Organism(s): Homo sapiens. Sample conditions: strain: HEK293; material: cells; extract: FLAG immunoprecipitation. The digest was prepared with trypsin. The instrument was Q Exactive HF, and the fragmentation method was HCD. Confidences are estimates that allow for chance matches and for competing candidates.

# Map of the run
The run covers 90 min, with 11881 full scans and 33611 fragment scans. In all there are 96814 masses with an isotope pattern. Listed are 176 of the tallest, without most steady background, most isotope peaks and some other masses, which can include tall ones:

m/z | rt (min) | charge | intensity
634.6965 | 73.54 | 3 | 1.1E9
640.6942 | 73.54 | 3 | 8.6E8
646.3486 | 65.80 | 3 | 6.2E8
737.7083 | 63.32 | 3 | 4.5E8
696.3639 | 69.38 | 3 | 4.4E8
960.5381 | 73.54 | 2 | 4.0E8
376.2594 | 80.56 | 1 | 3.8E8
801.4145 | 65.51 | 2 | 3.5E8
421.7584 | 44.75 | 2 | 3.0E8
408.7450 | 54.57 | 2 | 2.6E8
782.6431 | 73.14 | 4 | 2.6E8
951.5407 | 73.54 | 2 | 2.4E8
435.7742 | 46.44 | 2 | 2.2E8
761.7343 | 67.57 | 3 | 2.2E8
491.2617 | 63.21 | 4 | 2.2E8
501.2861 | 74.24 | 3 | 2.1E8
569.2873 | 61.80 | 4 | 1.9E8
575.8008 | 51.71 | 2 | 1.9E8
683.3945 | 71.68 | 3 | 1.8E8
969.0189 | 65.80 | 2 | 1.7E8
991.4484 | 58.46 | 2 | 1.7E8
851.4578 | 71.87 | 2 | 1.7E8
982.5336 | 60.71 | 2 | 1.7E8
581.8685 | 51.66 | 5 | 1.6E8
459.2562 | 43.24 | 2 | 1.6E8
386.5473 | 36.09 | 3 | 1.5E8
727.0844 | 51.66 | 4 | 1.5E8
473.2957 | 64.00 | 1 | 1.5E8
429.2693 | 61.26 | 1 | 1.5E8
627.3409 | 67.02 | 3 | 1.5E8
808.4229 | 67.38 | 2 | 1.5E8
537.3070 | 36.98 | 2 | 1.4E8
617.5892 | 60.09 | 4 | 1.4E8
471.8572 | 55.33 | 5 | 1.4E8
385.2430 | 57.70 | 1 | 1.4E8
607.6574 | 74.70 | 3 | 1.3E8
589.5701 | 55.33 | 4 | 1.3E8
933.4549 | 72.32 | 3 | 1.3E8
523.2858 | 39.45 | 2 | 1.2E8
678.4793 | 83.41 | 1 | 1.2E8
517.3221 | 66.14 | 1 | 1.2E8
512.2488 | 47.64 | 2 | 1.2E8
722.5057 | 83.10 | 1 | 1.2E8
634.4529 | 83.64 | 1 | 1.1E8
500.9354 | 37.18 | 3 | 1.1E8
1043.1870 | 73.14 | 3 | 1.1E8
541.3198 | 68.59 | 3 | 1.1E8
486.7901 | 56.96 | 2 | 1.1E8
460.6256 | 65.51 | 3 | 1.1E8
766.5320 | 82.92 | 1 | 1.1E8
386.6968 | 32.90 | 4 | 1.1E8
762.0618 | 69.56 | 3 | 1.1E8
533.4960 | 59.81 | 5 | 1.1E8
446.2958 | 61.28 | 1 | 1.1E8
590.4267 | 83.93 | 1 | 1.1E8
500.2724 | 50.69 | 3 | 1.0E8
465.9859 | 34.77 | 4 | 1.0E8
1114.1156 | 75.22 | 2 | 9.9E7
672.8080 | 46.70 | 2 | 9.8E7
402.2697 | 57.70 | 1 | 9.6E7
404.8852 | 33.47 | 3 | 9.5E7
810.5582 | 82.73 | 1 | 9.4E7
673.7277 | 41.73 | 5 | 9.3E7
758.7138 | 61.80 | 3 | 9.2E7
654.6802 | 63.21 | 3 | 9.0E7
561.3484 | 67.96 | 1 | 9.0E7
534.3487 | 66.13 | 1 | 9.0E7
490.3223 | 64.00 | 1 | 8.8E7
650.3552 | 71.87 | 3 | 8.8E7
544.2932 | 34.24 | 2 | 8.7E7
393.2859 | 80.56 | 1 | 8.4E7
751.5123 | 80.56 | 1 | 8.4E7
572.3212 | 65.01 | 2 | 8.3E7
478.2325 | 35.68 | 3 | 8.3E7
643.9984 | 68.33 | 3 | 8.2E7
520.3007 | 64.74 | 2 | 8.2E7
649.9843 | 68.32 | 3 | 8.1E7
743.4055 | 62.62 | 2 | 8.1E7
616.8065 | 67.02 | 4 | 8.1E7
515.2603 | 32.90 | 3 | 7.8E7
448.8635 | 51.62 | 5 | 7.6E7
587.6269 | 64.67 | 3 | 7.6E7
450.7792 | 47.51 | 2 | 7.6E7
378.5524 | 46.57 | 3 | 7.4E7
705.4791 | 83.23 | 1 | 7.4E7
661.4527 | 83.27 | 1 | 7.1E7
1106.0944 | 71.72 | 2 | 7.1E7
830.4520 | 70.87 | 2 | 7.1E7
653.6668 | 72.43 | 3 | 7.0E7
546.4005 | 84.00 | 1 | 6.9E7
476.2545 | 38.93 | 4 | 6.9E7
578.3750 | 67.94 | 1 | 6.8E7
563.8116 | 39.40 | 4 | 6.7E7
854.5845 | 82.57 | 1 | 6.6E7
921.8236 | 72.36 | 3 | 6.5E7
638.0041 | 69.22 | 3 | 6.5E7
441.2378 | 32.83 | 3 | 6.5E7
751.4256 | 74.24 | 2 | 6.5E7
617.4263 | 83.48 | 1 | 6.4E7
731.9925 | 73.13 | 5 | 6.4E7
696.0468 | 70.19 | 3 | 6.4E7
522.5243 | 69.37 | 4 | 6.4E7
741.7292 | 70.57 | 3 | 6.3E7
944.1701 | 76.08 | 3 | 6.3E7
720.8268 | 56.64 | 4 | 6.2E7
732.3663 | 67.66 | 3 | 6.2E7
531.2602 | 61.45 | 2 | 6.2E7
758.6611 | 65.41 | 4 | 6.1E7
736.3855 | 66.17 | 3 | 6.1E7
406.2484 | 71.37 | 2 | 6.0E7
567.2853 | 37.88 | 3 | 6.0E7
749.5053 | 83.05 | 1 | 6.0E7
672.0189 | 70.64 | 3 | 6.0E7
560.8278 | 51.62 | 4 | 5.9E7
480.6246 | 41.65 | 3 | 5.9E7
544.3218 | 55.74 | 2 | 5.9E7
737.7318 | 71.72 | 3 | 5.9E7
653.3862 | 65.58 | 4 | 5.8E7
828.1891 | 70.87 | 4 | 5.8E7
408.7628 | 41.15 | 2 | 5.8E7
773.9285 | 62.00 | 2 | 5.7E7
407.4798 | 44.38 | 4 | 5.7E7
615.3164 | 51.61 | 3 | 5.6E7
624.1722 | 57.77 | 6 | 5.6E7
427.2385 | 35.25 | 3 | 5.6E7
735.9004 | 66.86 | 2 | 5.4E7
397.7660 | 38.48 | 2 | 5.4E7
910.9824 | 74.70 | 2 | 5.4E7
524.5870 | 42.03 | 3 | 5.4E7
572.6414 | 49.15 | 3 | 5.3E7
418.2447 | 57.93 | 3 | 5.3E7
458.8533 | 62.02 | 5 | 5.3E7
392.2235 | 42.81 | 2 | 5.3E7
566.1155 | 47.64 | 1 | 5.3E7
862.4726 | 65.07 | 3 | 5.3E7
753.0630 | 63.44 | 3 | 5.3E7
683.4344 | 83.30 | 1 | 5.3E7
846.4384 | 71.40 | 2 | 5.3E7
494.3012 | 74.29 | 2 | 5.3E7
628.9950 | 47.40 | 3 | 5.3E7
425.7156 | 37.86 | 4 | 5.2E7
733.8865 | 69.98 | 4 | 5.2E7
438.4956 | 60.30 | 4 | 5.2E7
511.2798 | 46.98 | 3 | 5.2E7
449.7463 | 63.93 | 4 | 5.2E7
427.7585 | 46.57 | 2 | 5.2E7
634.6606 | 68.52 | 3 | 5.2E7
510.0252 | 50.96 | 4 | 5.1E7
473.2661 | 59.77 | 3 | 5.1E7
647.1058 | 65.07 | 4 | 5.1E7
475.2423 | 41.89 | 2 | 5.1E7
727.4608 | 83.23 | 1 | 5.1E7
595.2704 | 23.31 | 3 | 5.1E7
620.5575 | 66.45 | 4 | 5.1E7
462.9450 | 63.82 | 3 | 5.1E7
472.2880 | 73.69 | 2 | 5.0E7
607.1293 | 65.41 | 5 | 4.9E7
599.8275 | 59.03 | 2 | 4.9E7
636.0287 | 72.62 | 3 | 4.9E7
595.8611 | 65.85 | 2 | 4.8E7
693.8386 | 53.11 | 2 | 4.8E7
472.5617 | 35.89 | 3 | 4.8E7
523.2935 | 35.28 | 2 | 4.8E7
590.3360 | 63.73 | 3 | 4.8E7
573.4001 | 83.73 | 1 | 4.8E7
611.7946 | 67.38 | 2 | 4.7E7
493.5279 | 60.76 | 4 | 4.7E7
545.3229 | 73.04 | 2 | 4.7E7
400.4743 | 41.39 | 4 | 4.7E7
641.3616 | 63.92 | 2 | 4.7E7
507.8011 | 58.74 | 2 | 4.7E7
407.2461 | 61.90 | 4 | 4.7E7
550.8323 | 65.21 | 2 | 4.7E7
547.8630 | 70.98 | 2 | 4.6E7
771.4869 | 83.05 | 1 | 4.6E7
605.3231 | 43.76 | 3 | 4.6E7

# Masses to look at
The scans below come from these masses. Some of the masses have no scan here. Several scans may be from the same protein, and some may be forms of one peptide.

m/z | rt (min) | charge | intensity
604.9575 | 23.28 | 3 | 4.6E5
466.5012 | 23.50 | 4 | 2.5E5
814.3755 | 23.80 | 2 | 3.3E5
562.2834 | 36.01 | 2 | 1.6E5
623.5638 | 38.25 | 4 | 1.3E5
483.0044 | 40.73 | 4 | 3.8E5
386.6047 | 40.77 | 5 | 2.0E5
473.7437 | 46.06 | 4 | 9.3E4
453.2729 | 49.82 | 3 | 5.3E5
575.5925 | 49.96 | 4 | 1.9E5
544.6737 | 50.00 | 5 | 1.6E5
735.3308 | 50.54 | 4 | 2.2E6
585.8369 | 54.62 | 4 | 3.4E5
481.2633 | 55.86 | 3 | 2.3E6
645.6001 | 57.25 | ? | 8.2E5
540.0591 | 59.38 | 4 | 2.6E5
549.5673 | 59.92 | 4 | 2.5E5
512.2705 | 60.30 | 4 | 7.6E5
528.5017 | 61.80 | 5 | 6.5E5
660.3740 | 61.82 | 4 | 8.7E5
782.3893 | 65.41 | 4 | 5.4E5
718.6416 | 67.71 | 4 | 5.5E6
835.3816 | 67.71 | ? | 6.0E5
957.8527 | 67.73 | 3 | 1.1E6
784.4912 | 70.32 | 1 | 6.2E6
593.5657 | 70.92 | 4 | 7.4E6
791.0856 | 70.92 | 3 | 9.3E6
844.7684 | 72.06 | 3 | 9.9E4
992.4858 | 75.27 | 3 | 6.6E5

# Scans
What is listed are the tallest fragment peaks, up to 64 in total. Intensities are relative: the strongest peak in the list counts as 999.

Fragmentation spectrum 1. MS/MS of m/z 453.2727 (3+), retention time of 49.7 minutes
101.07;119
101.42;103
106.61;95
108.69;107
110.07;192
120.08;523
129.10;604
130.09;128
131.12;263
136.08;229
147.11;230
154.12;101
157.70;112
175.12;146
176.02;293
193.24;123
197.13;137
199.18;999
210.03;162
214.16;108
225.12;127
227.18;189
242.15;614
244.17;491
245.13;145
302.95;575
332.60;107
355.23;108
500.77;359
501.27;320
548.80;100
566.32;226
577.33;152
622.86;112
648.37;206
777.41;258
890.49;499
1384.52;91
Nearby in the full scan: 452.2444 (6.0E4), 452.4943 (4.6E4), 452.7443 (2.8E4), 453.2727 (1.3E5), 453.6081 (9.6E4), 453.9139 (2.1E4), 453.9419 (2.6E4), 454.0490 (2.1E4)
Suggested sequence: LLLQLEATKNSK (confidence 0.99)
Ion assignments:
* 101.07 = Q immonium
* 129.10 = y1-H2O
* 130.09 = y1-NH3
* 147.11 = y1
* 199.18 = a2
* 227.18 = b2
* 355.23 = int(LLQ)
* 500.77 = y9-H2O(2+)
* 501.27 = y9-NH3(2+)
* 566.32 = y10(2+)
* 577.33 = y5
* 622.86 = y11(2+)
* 648.37 = y6
* 777.41 = y7
* 890.49 = y8

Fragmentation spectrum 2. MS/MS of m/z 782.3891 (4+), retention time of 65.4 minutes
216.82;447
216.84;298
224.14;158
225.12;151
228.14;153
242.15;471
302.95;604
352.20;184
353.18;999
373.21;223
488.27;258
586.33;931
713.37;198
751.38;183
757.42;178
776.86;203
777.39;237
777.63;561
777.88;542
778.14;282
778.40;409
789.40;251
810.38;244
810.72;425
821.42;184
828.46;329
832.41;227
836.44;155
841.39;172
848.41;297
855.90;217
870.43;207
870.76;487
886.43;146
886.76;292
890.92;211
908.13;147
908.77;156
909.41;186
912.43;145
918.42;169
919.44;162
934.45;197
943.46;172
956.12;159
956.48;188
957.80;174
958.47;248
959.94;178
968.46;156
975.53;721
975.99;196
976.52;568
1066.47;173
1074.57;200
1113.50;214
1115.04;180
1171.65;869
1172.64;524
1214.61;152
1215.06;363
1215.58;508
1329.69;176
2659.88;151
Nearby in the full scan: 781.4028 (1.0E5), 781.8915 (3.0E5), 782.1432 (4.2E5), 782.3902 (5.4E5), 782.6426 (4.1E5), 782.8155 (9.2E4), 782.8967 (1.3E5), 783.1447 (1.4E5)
Suggested sequence: QIQVNISDFEGHSNPEGTPVFADRLPEK picked at isotope +2 (confidence 0.80); alternatively QIQVN[Deamidated]ISDFEGHSNPEGTPVFADRLPEK picked at isotope +1 (confidence 0.10)
The extra dalton could be deamidation or an isotope peak.
Ion assignments (top candidate):
* 224.14 = b2-H2O
* 225.12 = b2-NH3
* 228.14 = int(QV)
* 242.15 = b2
* 352.20 = b3-H2O
* 353.18 = b3-NH3
* 373.21 = y3
* 488.27 = y8(2+)
* 586.33 = y10(2+)
* 757.42 = y6
* 776.86 = b14-NH3(2+)
* 777.39 = precursor-H2O(4+)
* 777.63 = precursor-NH3(4+)
* 777.88 = precursor-NH3(4+) iso1
* 778.40 = y14(2+)
* 810.38 = y22(3+)
* 828.46 = y7
* 870.43 = y16-NH3(2+)
* 918.42 = b17-NH3(2+)
* 975.53 = y8
* 975.99 = y18(2+)
* 1171.65 = y10

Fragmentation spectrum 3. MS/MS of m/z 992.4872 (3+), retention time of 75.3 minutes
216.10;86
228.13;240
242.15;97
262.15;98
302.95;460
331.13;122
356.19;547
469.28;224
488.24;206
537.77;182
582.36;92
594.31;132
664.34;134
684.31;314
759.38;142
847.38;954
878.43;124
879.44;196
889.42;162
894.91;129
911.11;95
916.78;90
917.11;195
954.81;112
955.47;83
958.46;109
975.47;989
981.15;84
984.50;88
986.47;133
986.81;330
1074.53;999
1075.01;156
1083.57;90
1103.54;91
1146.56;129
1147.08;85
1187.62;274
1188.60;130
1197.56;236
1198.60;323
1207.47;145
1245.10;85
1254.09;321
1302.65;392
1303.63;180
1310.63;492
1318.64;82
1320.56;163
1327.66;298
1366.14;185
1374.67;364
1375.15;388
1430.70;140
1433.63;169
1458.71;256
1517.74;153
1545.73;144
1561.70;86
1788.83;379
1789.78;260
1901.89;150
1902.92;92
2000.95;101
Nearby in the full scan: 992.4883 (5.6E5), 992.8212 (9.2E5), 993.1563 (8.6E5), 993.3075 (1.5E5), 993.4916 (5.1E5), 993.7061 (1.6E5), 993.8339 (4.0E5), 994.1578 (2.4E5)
Suggested sequence: NLQLLMDRVDEMSQDIVKYNTYMR (confidence 0.99)
Ion assignments:
* 216.10 = int(SQ)
* 228.13 = b2
* 242.15 = int(LQ)
* 331.13 = int(SQD)
* 356.19 = b3
* 469.28 = b4
* 488.24 = y7(2+)
* 537.77 = y8(2+)
* 582.36 = b5
* 594.31 = y9(2+)
* 664.34 = b11(2+)
* 684.31 = y5
* 759.38 = y12(2+)
* 847.38 = y6
* 889.42 = y14(2+)
* 894.91 = b15(2+)
* 916.78 = y22(3+)
* 917.11 = y22(3+) iso1
* 958.46 = y7-NH3
* 975.47 = y7
* 986.47 = precursor-H2O(3+)
* 986.81 = precursor-NH3(3+)
* 1074.53 = y8
* 1146.56 = b19(2+)
* 1187.62 = y9
* 1197.56 = y19(2+)
* 1245.10 = b21-H2O(2+)
* 1254.09 = y20(2+)
* 1302.65 = y10
* 1310.63 = y21(2+)
* 1327.66 = b11
* 1366.14 = y22-NH3(2+)
* 1374.67 = y22(2+)
* 1430.70 = y11
* 1458.71 = b12
* 1517.74 = y12
* 1545.73 = b13
* 1788.83 = b15
* 1901.89 = b16
* 2000.95 = b17

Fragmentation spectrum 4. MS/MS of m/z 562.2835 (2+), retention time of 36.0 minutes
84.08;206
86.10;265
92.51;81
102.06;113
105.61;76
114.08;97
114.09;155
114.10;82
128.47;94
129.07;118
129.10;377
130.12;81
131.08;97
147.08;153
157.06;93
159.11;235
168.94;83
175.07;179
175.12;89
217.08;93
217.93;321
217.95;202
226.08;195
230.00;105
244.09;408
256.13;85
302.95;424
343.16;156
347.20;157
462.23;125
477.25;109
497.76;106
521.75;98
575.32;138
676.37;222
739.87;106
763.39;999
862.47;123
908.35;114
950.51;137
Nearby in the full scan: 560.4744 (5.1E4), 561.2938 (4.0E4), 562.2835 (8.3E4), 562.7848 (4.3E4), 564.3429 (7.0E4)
Suggested sequence: SSSVSTIDTAR (confidence 0.99)
Ion assignments:
* 86.10 = L/I immonium
* 147.08 = a2
* 157.06 = b2-H2O
* 175.07 = b2
* 175.12 = y1
* 217.08 = int(DT)
* 244.09 = b3-H2O
* 343.16 = b4-H2O
* 347.20 = y3
* 462.23 = y4
* 575.32 = y5
* 676.37 = y6
* 763.39 = y7
* 862.47 = y8

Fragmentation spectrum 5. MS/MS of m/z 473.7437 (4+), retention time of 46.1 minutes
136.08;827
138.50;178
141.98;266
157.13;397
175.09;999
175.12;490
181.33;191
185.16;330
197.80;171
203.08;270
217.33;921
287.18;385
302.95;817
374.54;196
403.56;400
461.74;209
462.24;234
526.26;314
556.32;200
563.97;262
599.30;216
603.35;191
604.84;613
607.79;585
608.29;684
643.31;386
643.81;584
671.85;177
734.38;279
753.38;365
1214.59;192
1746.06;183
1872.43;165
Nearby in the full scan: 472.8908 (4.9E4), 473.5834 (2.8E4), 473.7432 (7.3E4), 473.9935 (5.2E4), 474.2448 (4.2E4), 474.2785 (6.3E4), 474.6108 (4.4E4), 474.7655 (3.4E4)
Suggested sequence: AMAIYKQSQHMTEVVR (confidence 0.90)
Ion assignments:
* 136.08 = Y immonium
* 175.09 = a2
* 175.12 = y1
* 203.08 = b2
* 563.97 = y14(3+)
* 599.30 = y10-NH3(2+)
* 603.35 = y5
* 607.79 = y10(2+)
* 608.29 = y10(2+) iso1
* 671.85 = y11(2+)
* 734.38 = y6
* 753.38 = y12(2+)
* 1214.59 = y10

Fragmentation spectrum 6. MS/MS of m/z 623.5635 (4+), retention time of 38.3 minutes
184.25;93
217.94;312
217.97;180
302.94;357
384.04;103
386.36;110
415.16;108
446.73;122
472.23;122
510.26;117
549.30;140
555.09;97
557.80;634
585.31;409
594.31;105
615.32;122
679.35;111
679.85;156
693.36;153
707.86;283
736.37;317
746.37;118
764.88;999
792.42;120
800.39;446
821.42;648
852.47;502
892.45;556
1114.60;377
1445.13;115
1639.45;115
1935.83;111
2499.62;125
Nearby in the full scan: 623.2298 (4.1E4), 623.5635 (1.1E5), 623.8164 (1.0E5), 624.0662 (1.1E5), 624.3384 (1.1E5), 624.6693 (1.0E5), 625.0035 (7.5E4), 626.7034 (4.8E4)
Suggested sequence: KSYLSGGAGAAGGGGADPGNKKWEQK (confidence 0.90)
Ion assignments:
* 446.73 = b10(2+)
* 510.26 = y15(3+)
* 549.30 = y9-NH3(2+)
* 557.80 = y9(2+)
* 615.32 = y10(2+)
* 679.35 = y12(2+)
* 679.85 = y12(2+) iso1
* 693.36 = b7
* 707.86 = y13(2+)
* 736.37 = y14(2+)
* 764.88 = y15(2+)
* 800.39 = y16(2+)
* 821.42 = b9
* 892.45 = b10
* 1114.60 = y9

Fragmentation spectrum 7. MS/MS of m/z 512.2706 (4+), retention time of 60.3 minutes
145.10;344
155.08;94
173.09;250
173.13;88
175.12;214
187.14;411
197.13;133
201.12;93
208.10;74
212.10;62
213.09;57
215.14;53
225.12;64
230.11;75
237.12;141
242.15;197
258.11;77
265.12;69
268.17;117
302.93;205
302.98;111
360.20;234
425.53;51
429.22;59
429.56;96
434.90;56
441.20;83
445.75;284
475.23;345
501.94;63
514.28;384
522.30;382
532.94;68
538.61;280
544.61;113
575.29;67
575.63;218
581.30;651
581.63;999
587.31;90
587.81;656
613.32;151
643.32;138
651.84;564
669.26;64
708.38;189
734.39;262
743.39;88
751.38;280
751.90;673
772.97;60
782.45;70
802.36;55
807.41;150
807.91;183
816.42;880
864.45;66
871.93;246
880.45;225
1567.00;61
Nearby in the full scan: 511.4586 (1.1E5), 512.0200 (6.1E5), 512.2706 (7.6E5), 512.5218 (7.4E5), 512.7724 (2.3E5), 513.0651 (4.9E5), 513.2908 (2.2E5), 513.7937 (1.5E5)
Suggested sequence: ATLQESLQFHRPDFISR picked at isotope +1 (confidence 0.99)
Ion assignments:
* 145.10 = a2
* 155.08 = b2-H2O
* 173.09 = b2
* 173.13 = int(SL-CO)
* 175.12 = y1
* 187.14 = int(TL-CO)
* 197.13 = int(TL-H2O)
* 201.12 = int(SL)
* 213.09 = int(PD)
* 215.14 = int(TL)
* 230.11 = int(QE-CO)
* 242.15 = int(LQ)
* 258.11 = int(QE)
* 268.17 = b3-H2O
* 434.90 = y10(3+)
* 445.75 = y7(2+)
* 514.28 = y8(2+)
* 522.30 = y4
* 544.61 = y13(3+)
* 587.31 = y14(3+)
* 587.81 = y9(2+)
* 643.32 = y10-NH3(2+)
* 651.84 = y10(2+)
* 708.38 = y11(2+)
* 734.39 = y6
* 743.39 = b7
* 751.90 = y12(2+)
* 807.41 = y13-H2O(2+)
* 807.91 = y13-H2O(2+) iso1
* 816.42 = y13(2+)
* 871.93 = y14-NH3(2+)
* 880.45 = y14(2+)

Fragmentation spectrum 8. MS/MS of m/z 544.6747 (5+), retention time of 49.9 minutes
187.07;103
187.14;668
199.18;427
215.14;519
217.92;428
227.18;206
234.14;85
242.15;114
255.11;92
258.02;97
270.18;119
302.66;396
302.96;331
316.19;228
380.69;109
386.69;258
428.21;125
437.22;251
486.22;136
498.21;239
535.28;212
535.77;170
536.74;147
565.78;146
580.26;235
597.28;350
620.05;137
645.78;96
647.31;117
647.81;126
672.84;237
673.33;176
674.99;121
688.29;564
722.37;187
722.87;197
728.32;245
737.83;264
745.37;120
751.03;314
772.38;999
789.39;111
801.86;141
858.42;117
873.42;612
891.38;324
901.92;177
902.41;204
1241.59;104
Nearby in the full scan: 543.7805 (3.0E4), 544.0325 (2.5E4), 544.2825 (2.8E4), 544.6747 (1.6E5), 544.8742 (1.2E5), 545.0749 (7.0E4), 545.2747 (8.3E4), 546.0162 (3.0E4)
Suggested sequence: ILQNPITHSLQVSESTHDDSRGER (confidence 0.99)
Ion assignments:
* 199.18 = a2
* 227.18 = b2
* 302.66 = y5(2+)
* 486.22 = y8(2+)
* 536.74 = y9(2+)
* 580.26 = y10(2+)
* 647.31 = y17(3+)
* 688.29 = y12(2+)
* 737.83 = y13(2+)
* 751.03 = y20(3+)
* 801.86 = y14(2+)
* 858.42 = y15(2+)
* 901.92 = y16(2+)

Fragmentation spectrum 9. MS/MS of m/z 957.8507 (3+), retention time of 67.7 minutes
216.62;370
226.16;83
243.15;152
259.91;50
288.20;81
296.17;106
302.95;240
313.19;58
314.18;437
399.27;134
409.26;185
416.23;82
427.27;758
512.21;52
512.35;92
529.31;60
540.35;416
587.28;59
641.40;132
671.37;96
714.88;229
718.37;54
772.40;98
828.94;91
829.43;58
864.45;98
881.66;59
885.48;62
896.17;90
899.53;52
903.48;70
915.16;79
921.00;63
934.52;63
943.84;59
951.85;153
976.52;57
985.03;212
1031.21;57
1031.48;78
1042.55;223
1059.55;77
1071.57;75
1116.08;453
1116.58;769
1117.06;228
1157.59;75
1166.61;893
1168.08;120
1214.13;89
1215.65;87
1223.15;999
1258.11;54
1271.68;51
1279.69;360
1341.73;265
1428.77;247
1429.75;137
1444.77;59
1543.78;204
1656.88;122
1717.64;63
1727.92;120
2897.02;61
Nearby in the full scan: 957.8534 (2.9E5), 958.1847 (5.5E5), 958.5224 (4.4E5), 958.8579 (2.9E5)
Suggested sequence: AGGKILTFDQLALDSPKGC[Carbamidomethyl]GTVLLSGPR (confidence 0.99)
Ion assignments:
* 226.16 = int(PK)
* 243.15 = int(GGK)
* 296.17 = b4-H2O
* 313.19 = y6-NH3(2+)
* 314.18 = b4
* 399.27 = a5
* 409.26 = b5-H2O
* 416.23 = y4
* 427.27 = b5
* 512.35 = a6
* 529.31 = y5
* 540.35 = b6
* 641.40 = b7
* 671.37 = y13(2+)
* 714.88 = y14(2+)
* 772.40 = y15(2+)
* 828.94 = y16(2+)
* 864.45 = y17(2+)
* 885.48 = b9-H2O
* 899.53 = y9
* 903.48 = b9
* 921.00 = y18(2+)
* 951.85 = precursor-H2O(3+)
* 976.52 = y19-NH3(2+)
* 985.03 = y19(2+)
* 1042.55 = y20(2+)
* 1059.55 = y10
* 1116.08 = y21(2+)
* 1116.58 = y11
* 1157.59 = y22-H2O(2+)
* 1166.61 = y22(2+)
* 1214.13 = y23-H2O(2+)
* 1223.15 = y23(2+)
* 1279.69 = y24(2+)
* 1341.73 = y13
* 1428.77 = y14
* 1543.78 = y15
* 1656.88 = y16
* 1727.92 = y17

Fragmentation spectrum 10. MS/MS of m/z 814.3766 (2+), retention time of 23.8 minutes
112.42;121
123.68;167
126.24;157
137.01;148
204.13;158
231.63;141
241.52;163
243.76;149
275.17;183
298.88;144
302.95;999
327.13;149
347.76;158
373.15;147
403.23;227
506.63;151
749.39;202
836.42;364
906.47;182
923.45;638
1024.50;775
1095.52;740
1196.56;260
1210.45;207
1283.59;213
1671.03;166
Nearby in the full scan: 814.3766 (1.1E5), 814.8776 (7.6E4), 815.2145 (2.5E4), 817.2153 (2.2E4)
Suggested sequence: EGTGSTATSSSSTAGAAGK (confidence 0.99)
Ion assignments:
* 204.13 = y2
* 275.17 = y3
* 327.13 = b4-H2O
* 403.23 = y5
* 749.39 = y9
* 836.42 = y10
* 923.45 = y11
* 1024.50 = y12
* 1095.52 = y13
* 1196.56 = y14
* 1283.59 = y15

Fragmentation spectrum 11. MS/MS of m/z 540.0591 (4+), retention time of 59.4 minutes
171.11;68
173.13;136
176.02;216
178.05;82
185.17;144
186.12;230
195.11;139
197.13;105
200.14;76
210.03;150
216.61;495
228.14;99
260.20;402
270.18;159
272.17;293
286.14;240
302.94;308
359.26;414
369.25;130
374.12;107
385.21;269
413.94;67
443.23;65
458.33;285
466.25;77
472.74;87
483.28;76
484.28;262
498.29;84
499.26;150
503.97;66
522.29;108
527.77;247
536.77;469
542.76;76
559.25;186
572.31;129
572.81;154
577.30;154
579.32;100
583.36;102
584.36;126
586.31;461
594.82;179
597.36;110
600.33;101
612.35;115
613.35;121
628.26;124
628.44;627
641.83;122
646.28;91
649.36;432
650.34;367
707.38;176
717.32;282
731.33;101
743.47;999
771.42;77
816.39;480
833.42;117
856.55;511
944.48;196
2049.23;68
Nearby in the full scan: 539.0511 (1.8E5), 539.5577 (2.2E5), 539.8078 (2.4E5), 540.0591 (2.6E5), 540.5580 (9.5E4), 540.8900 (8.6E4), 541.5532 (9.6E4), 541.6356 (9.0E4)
Suggested sequence: GKGGSGDSAVKQVQIDGLVVLK picked at isotope +2 (confidence 0.99)
Ion assignments:
* 171.11 = int(AV)
* 186.12 = b2
* 200.14 = int(QV-CO)
* 228.14 = int(QV)
* 260.20 = y2
* 270.18 = int(GLV)
* 286.14 = int(IDG)
* 359.26 = y3
* 369.25 = int(GLVV)
* 385.21 = int(DGLV)
* 458.33 = y4
* 472.74 = b11(2+)
* 527.77 = b12-H2O(2+)
* 536.77 = b12(2+)
* 559.25 = b7
* 577.30 = b13-H2O(2+)
* 586.31 = b13(2+)
* 628.26 = b8-H2O
* 628.44 = y6
* 641.83 = b14-NH3(2+)
* 646.28 = b8
* 650.34 = b14(2+)
* 717.32 = b9
* 743.47 = y7
* 816.39 = b10
* 856.55 = y8
* 944.48 = b11

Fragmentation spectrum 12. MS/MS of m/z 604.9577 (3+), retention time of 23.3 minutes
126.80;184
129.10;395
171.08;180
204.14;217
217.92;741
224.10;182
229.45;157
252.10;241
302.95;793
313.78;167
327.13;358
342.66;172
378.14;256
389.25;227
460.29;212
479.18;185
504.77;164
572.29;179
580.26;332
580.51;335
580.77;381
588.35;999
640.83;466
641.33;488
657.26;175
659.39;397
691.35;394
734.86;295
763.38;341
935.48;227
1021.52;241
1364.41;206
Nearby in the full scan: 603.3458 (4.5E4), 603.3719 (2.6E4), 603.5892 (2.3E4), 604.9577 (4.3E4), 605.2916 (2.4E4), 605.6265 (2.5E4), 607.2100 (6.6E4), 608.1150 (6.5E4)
Relative to scan 10, this peptide measures about 185.11 Da heavier. Shared peaks include scan 10's y2. Moved by the same mass: that scan's y3 to 460.29 (y5 here), y5 to 588.35 (y7 here), y10 to 1021.52 (y12 here).
Suggested sequence: EGTGSTATSSSSTAGAAGKGK (confidence 0.99)
Ion assignments:
* 129.10 = y1-H2O
* 204.14 = y2
* 327.13 = b4-H2O
* 389.25 = y4
* 460.29 = y5
* 588.35 = y7
* 640.83 = y15(2+)
* 641.33 = y15(2+) iso1
* 659.39 = y8
* 691.35 = y16(2+)
* 734.86 = y17(2+)
* 763.38 = y18(2+)
* 1021.52 = y12

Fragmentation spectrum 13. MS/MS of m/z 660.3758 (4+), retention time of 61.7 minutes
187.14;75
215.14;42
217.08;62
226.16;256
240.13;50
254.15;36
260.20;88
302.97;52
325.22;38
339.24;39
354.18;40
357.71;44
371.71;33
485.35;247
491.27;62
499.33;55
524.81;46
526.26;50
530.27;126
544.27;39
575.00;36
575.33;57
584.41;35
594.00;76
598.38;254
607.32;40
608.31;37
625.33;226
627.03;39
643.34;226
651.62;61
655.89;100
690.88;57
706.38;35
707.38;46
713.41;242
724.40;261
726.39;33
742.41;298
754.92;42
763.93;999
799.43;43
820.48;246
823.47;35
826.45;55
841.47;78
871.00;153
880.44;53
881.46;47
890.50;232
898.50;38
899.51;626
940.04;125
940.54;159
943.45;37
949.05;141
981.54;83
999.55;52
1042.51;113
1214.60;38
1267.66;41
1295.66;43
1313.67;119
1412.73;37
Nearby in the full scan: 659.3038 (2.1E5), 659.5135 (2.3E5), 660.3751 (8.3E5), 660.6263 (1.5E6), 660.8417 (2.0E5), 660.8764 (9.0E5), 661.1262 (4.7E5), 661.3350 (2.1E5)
Suggested sequence: ENKTAVVVGTITDDVRVQEVPKLK (confidence 0.99)
Ion assignments:
* 187.14 = int(TI-CO)
* 215.14 = int(TI)
* 217.08 = int(TD)
* 226.16 = int(PK)
* 260.20 = y2
* 325.22 = int(VPK)
* 339.24 = int(PKL)
* 354.18 = b3-H2O
* 371.71 = b7(2+)
* 485.35 = y4
* 526.26 = b5-H2O
* 544.27 = b5
* 584.41 = y5
* 598.38 = y10(2+)
* 625.33 = b6-H2O
* 643.34 = b6
* 655.89 = y11(2+)
* 713.41 = y12(2+)
* 724.40 = b7-H2O
* 742.41 = b7
* 754.92 = y13-H2O(2+)
* 763.93 = y13(2+)
* 820.48 = y14(2+)
* 823.47 = b8-H2O
* 841.47 = b8
* 871.00 = y15(2+)
* 890.50 = y16-H2O(2+)
* 898.50 = b9
* 899.51 = y16(2+)
* 940.04 = y17-H2O(2+)
* 940.54 = y17-H2O(2+) iso1
* 949.05 = y17(2+)
* 981.54 = b10-H2O
* 999.55 = b10

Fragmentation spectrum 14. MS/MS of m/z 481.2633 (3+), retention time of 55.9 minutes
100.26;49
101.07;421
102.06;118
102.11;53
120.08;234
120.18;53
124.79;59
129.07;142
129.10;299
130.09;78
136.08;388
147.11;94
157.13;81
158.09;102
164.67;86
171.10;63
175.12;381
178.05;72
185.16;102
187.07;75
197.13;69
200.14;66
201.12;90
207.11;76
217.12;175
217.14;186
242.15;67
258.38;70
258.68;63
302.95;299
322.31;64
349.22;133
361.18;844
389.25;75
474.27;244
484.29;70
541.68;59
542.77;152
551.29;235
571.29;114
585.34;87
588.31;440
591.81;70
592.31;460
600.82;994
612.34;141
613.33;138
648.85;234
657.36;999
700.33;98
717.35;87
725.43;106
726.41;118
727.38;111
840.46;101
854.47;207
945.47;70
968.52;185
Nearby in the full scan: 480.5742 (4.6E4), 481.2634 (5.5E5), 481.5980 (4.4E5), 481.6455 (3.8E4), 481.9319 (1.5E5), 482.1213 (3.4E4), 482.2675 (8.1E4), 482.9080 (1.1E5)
Suggested sequence: GAIVRDLENLGER (confidence 0.99)
Ion assignments:
* 101.07 = a2
* 102.06 = E immonium
* 129.07 = b2
* 158.09 = y1-NH3
* 175.12 = y1
* 187.07 = int(GE)
* 242.15 = b3
* 361.18 = y3
* 474.27 = y4
* 484.29 = int(IVRD)
* 542.77 = y9-NH3(2+)
* 551.29 = y9(2+)
* 571.29 = y5-NH3
* 588.31 = y5
* 591.81 = y10-H2O(2+)
* 592.31 = y10-NH3(2+)
* 600.82 = y10(2+)
* 612.34 = b6
* 648.85 = y11-NH3(2+)
* 657.36 = y11(2+)
* 700.33 = y6-NH3
* 717.35 = y6
* 725.43 = b7
* 854.47 = b8
* 945.47 = y8
* 968.52 = b9

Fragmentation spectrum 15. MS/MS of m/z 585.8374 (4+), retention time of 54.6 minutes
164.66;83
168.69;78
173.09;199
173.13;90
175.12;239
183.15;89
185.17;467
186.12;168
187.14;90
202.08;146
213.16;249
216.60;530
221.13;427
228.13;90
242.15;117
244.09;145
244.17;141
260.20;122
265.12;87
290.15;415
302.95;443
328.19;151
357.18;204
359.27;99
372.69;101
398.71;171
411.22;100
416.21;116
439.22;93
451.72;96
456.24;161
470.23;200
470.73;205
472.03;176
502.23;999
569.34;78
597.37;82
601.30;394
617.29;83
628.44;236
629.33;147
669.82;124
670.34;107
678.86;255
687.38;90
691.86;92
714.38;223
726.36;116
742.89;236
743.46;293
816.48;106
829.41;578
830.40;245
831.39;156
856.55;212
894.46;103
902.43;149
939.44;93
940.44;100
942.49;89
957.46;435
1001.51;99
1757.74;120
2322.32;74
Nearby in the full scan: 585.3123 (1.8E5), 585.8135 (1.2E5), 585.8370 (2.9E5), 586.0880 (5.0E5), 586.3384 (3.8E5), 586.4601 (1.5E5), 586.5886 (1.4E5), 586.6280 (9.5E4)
Suggested sequence: GKGKGGSGDSAVKQVQIDGLVVLK (confidence 0.99)
Ion assignments:
* 186.12 = b2
* 260.20 = y2
* 357.18 = int(QID)
* 359.27 = y3
* 372.69 = b9(2+)
* 416.21 = b10(2+)
* 451.72 = b11(2+)
* 597.37 = y11-H2O(2+)
* 628.44 = y6
* 629.33 = b8
* 670.34 = b15-NH3(2+)
* 678.86 = b15(2+)
* 726.36 = b9-H2O
* 742.89 = b16(2+)
* 743.46 = y7
* 831.39 = b10
* 856.55 = y8
* 902.43 = b11
* 1001.51 = b12
Likely co-fragmented peptide: VLQDLVPDDR, 2+, precursor 585.31. Ions: y1 175.12, b2 213.16, y2 290.15, b4 456.24, y4 502.23, y5 601.30, y6 714.38, y8 957.46

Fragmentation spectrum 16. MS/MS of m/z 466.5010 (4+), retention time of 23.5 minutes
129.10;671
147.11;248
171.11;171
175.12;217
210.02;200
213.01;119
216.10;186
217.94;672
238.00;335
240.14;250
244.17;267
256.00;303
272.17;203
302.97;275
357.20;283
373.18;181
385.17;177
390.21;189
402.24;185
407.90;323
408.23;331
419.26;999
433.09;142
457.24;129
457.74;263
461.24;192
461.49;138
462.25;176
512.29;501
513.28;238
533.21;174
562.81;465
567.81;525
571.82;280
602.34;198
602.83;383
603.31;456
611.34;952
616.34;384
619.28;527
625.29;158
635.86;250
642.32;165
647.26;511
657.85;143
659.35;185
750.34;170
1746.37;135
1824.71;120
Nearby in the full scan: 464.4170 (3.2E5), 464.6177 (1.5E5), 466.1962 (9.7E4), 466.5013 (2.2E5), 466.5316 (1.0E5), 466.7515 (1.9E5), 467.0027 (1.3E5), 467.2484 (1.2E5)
Suggested sequence: KQQQEPTGEPSPKRPR (confidence 0.90)
Ion assignments:
* 175.12 = y1
* 240.14 = b2-NH3
* 272.17 = y2
* 385.17 = int(EPTG)
* 407.90 = y11(3+)
* 419.26 = y7(2+)
* 512.29 = y9(2+)
* 513.28 = b4
* 562.81 = y10(2+)
* 602.34 = y11-H2O(2+)
* 602.83 = y11-NH3(2+)
* 611.34 = y11(2+)
* 625.29 = b5-NH3
* 642.32 = b5
Likely co-fragmented peptide: RSEC[Carbamidomethyl]NMC[Carbamidomethyl]NTPK, 3+, precursor 466.20. Ions: y1 147.11, y2 244.17, b3 373.18, b4 533.21, y5 619.28, b5 647.26

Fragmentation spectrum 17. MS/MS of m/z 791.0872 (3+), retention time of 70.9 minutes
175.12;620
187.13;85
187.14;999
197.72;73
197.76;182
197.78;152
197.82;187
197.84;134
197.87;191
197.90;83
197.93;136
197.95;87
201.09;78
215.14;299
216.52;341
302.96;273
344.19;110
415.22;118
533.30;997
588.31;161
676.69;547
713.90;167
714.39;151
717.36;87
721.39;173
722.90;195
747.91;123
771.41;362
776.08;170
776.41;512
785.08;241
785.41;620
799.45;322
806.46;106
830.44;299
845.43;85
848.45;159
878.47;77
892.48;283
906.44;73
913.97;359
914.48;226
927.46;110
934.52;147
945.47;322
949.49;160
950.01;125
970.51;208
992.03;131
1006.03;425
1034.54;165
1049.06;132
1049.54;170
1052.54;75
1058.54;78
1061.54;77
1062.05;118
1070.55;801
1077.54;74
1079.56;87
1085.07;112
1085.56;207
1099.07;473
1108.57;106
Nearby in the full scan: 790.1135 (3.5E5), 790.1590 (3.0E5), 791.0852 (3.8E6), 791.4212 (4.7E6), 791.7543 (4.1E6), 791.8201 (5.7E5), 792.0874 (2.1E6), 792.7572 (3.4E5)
Relative to scan 14, this peptide measures about 929.47 Da heavier. Recurring here: that scan's y1, y5, y6 and y8. Shifted by that mass: scan 14's b2 to 1058.54 (b10 here).
Suggested sequence: TIEALMDRGAIVRDLENLGER (confidence 0.99)
Ion assignments:
* 175.12 = y1
* 187.14 = a2
* 201.09 = int(EA)
* 215.14 = b2
* 344.19 = b3
* 415.22 = b4
* 588.31 = y5
* 676.69 = y18(3+)
* 713.90 = b13(2+)
* 717.36 = y6
* 721.39 = y13(2+)
* 771.41 = b14(2+)
* 785.08 = precursor-H2O(3+)
* 785.41 = precursor-NH3(3+)
* 799.45 = y14(2+)
* 830.44 = y7
* 848.45 = y15-NH3(2+)
* 892.48 = b16(2+)
* 913.97 = y16-NH3(2+)
* 927.46 = y8-H2O
* 945.47 = y8
* 949.49 = b17(2+)
* 970.51 = y17-NH3(2+)
* 1006.03 = b18(2+)
* 1034.54 = b19(2+)
* 1058.54 = b10
* 1070.55 = y19-NH3(2+)
* 1099.07 = b20(2+)

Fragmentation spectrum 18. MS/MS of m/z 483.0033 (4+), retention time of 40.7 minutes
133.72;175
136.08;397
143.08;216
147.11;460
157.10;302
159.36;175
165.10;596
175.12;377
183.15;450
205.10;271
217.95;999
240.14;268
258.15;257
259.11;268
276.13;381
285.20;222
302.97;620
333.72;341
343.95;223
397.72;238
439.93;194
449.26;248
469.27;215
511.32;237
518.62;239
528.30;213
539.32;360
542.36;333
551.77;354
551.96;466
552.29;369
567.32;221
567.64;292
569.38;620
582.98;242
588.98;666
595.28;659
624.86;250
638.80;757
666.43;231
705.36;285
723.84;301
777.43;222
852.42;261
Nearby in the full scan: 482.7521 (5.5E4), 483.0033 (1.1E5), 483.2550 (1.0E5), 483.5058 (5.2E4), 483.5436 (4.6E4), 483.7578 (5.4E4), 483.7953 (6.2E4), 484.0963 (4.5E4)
Suggested sequence: TGIPIGLSSSYSHSHKEK picked at isotope +1 (confidence 0.90)
Ion assignments:
* 136.08 = Y immonium
* 147.11 = y1
* 258.15 = y2-H2O
* 511.32 = a6
* 539.32 = b6
* 551.77 = y9(2+)
* 595.28 = y10(2+)
* 638.80 = y11(2+)

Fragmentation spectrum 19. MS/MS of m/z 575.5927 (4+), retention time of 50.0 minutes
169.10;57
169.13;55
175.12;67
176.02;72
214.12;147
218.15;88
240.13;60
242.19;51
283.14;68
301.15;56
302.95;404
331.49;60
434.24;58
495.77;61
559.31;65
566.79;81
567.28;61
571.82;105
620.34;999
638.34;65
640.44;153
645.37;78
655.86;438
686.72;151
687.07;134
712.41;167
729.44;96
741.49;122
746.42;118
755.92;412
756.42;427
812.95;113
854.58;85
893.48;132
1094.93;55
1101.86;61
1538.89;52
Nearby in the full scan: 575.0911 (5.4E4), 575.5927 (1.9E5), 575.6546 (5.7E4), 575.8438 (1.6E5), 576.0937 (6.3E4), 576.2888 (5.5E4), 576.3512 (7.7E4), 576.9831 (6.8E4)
Suggested sequence: IKTTVKESATEEKLTPVLLAK (confidence 0.90)
Ion assignments:
* 218.15 = y2
* 242.19 = b2
* 640.44 = y6
* 686.72 = y19(3+)
* 729.44 = y20(3+)
* 741.49 = y7
* 854.58 = y8

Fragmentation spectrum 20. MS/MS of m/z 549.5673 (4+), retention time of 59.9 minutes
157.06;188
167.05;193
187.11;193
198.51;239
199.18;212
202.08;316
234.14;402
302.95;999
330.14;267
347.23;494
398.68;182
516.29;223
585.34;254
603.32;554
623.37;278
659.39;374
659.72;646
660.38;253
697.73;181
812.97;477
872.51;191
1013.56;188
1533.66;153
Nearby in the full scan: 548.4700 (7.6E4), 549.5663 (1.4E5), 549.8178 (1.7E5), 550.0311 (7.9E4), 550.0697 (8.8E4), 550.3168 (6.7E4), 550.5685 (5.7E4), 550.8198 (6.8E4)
Suggested sequence: SNQIKIEQIKFDKYILSK (confidence 0.90)
Ion assignments:
* 202.08 = b2
* 234.14 = y2
* 330.14 = b3
* 347.23 = y3
* 623.37 = y5
* 812.97 = y13(2+)
* 1013.56 = y8

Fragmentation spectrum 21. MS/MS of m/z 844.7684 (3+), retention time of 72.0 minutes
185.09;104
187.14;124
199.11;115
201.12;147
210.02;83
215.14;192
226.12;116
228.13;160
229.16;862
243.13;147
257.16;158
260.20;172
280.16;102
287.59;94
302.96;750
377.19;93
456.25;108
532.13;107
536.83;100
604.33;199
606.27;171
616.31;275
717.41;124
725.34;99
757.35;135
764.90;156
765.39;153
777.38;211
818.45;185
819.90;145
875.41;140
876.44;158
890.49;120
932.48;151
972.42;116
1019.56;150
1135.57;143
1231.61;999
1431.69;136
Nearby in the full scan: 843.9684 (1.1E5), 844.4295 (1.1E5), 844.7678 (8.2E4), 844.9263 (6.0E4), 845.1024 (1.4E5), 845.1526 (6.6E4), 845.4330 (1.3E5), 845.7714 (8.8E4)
Suggested sequence: SSLDFQVVQPSLPDSNTITQDLK (confidence 0.90)
Ion assignments:
* 243.13 = y4-H2O(2+)
* 260.20 = y2
* 604.33 = y5
* 616.31 = y11(2+)
* 717.41 = y6
* 764.90 = y14(2+)
* 777.38 = b7
* 818.45 = y7
* 819.90 = y15-H2O(2+)
* 876.44 = b8
* 1231.61 = y11

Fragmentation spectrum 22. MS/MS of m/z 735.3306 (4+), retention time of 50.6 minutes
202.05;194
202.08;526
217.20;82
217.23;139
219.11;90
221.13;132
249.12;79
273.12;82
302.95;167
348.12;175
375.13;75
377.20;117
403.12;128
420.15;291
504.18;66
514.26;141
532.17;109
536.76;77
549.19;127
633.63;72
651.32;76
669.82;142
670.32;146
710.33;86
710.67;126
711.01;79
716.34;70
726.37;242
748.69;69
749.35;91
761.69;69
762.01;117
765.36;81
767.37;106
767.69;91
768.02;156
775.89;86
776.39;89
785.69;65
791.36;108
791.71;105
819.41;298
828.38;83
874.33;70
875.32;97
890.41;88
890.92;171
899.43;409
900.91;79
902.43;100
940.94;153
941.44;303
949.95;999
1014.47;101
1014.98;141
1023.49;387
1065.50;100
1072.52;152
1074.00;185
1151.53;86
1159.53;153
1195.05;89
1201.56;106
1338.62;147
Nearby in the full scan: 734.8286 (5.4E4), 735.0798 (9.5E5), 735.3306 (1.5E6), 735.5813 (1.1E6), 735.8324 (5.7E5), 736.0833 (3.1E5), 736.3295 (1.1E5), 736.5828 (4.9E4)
Suggested sequence: no confident match

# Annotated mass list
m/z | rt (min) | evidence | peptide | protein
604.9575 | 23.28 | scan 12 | EGTGSTATSSSSTAGAAGKGK | EIF3H
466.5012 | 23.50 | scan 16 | KQQQEPTGEPSPKRPR | HMGA2
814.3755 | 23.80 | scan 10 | EGTGSTATSSSSTAGAAGK | EIF3H
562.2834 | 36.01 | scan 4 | SSSVSTIDTAR | ALMS1
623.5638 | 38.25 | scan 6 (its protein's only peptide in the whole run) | KSYLSGGAGAAGGGGADPGNKKWEQK | YY1 (rests on one peptide)
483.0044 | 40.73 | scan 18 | TGIPIGLSSSYSHSHKEK picked at isotope +1 | ALMS1
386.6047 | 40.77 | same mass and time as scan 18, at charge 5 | TGIPIGLSSSYSHSHKEK picked at isotope +1 | ALMS1
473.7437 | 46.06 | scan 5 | AMAIYKQSQHMTEVVR | TP53
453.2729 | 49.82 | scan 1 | LLLQLEATKNSK | DCTN2
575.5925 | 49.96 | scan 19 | IKTTVKESATEEKLTPVLLAK | DCTN2
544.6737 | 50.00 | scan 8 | ILQNPITHSLQVSESTHDDSRGER | ALMS1
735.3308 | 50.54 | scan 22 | unassigned | -
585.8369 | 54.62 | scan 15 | GKGKGGSGDSAVKQVQIDGLVVLK | EIF3H
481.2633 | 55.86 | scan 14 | GAIVRDLENLGER | MRPS6
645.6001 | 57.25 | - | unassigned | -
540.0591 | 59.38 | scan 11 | GKGGSGDSAVKQVQIDGLVVLK picked at isotope +2 | EIF3H
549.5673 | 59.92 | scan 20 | SNQIKIEQIKFDKYILSK | ALMS1
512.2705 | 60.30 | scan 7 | ATLQESLQFHRPDFISR picked at isotope +1 | ALMS1
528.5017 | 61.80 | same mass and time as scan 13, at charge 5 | ENKTAVVVGTITDDVRVQEVPKLK | RPL18
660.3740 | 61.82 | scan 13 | ENKTAVVVGTITDDVRVQEVPKLK | RPL18
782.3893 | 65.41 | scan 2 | QIQVNISDFEGHSNPEGTPVFADRLPEK picked at isotope +2 (uncertain) | ALMS1
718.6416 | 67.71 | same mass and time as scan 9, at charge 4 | AGGKILTFDQLALDSPKGC[Carbamidomethyl]GTVLLSGPR | RPL18
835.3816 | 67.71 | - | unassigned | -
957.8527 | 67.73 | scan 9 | AGGKILTFDQLALDSPKGC[Carbamidomethyl]GTVLLSGPR | RPL18
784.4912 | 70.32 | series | likely an ethoxylated polymer, one of a series with steps of C2H4O | -
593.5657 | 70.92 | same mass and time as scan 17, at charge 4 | TIEALMDRGAIVRDLENLGER | MRPS6
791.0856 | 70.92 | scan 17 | TIEALMDRGAIVRDLENLGER | MRPS6
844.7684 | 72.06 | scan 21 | SSLDFQVVQPSLPDSNTITQDLK | ALMS1
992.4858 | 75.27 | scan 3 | NLQLLMDRVDEMSQDIVKYNTYMR | EIF3H

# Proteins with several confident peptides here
- Scans 1 and 19: 2 peptides of Dynactin subunit 2 (DCTN2, Q13561). These scans cover residues 120-140 and 177-188 of its 401 residues.
- Scans 2, 4, 7, 8, 18, 20 and 21: 7 peptides of Centrosome-associated protein ALMS1 (ALMS1, Q8TCU4). These scans cover residues 1978-1995, 3121-3143, 3157-3184, 3635-3658, 3706-3723, 3779-3789 and 4035-4051 of its 4168 residues.
- Scans 3, 10, 11, 12 and 15: 5 peptides of Eukaryotic translation initiation factor 3 subunit H (EIF3H, O15372). These scans cover residues 6-48 and 242-265 of its 352 residues.
- Scans 9 and 13: 2 peptides of Large ribosomal subunit protein eL18 (RPL18, Q07020). These scans cover residues 76-99 and 116-143 of its 188 residues.
- Scans 14 and 17: 2 peptides of Small ribosomal subunit protein bS6m (MRPS6, P82932). These scans cover residues 25-45 of its 125 residues.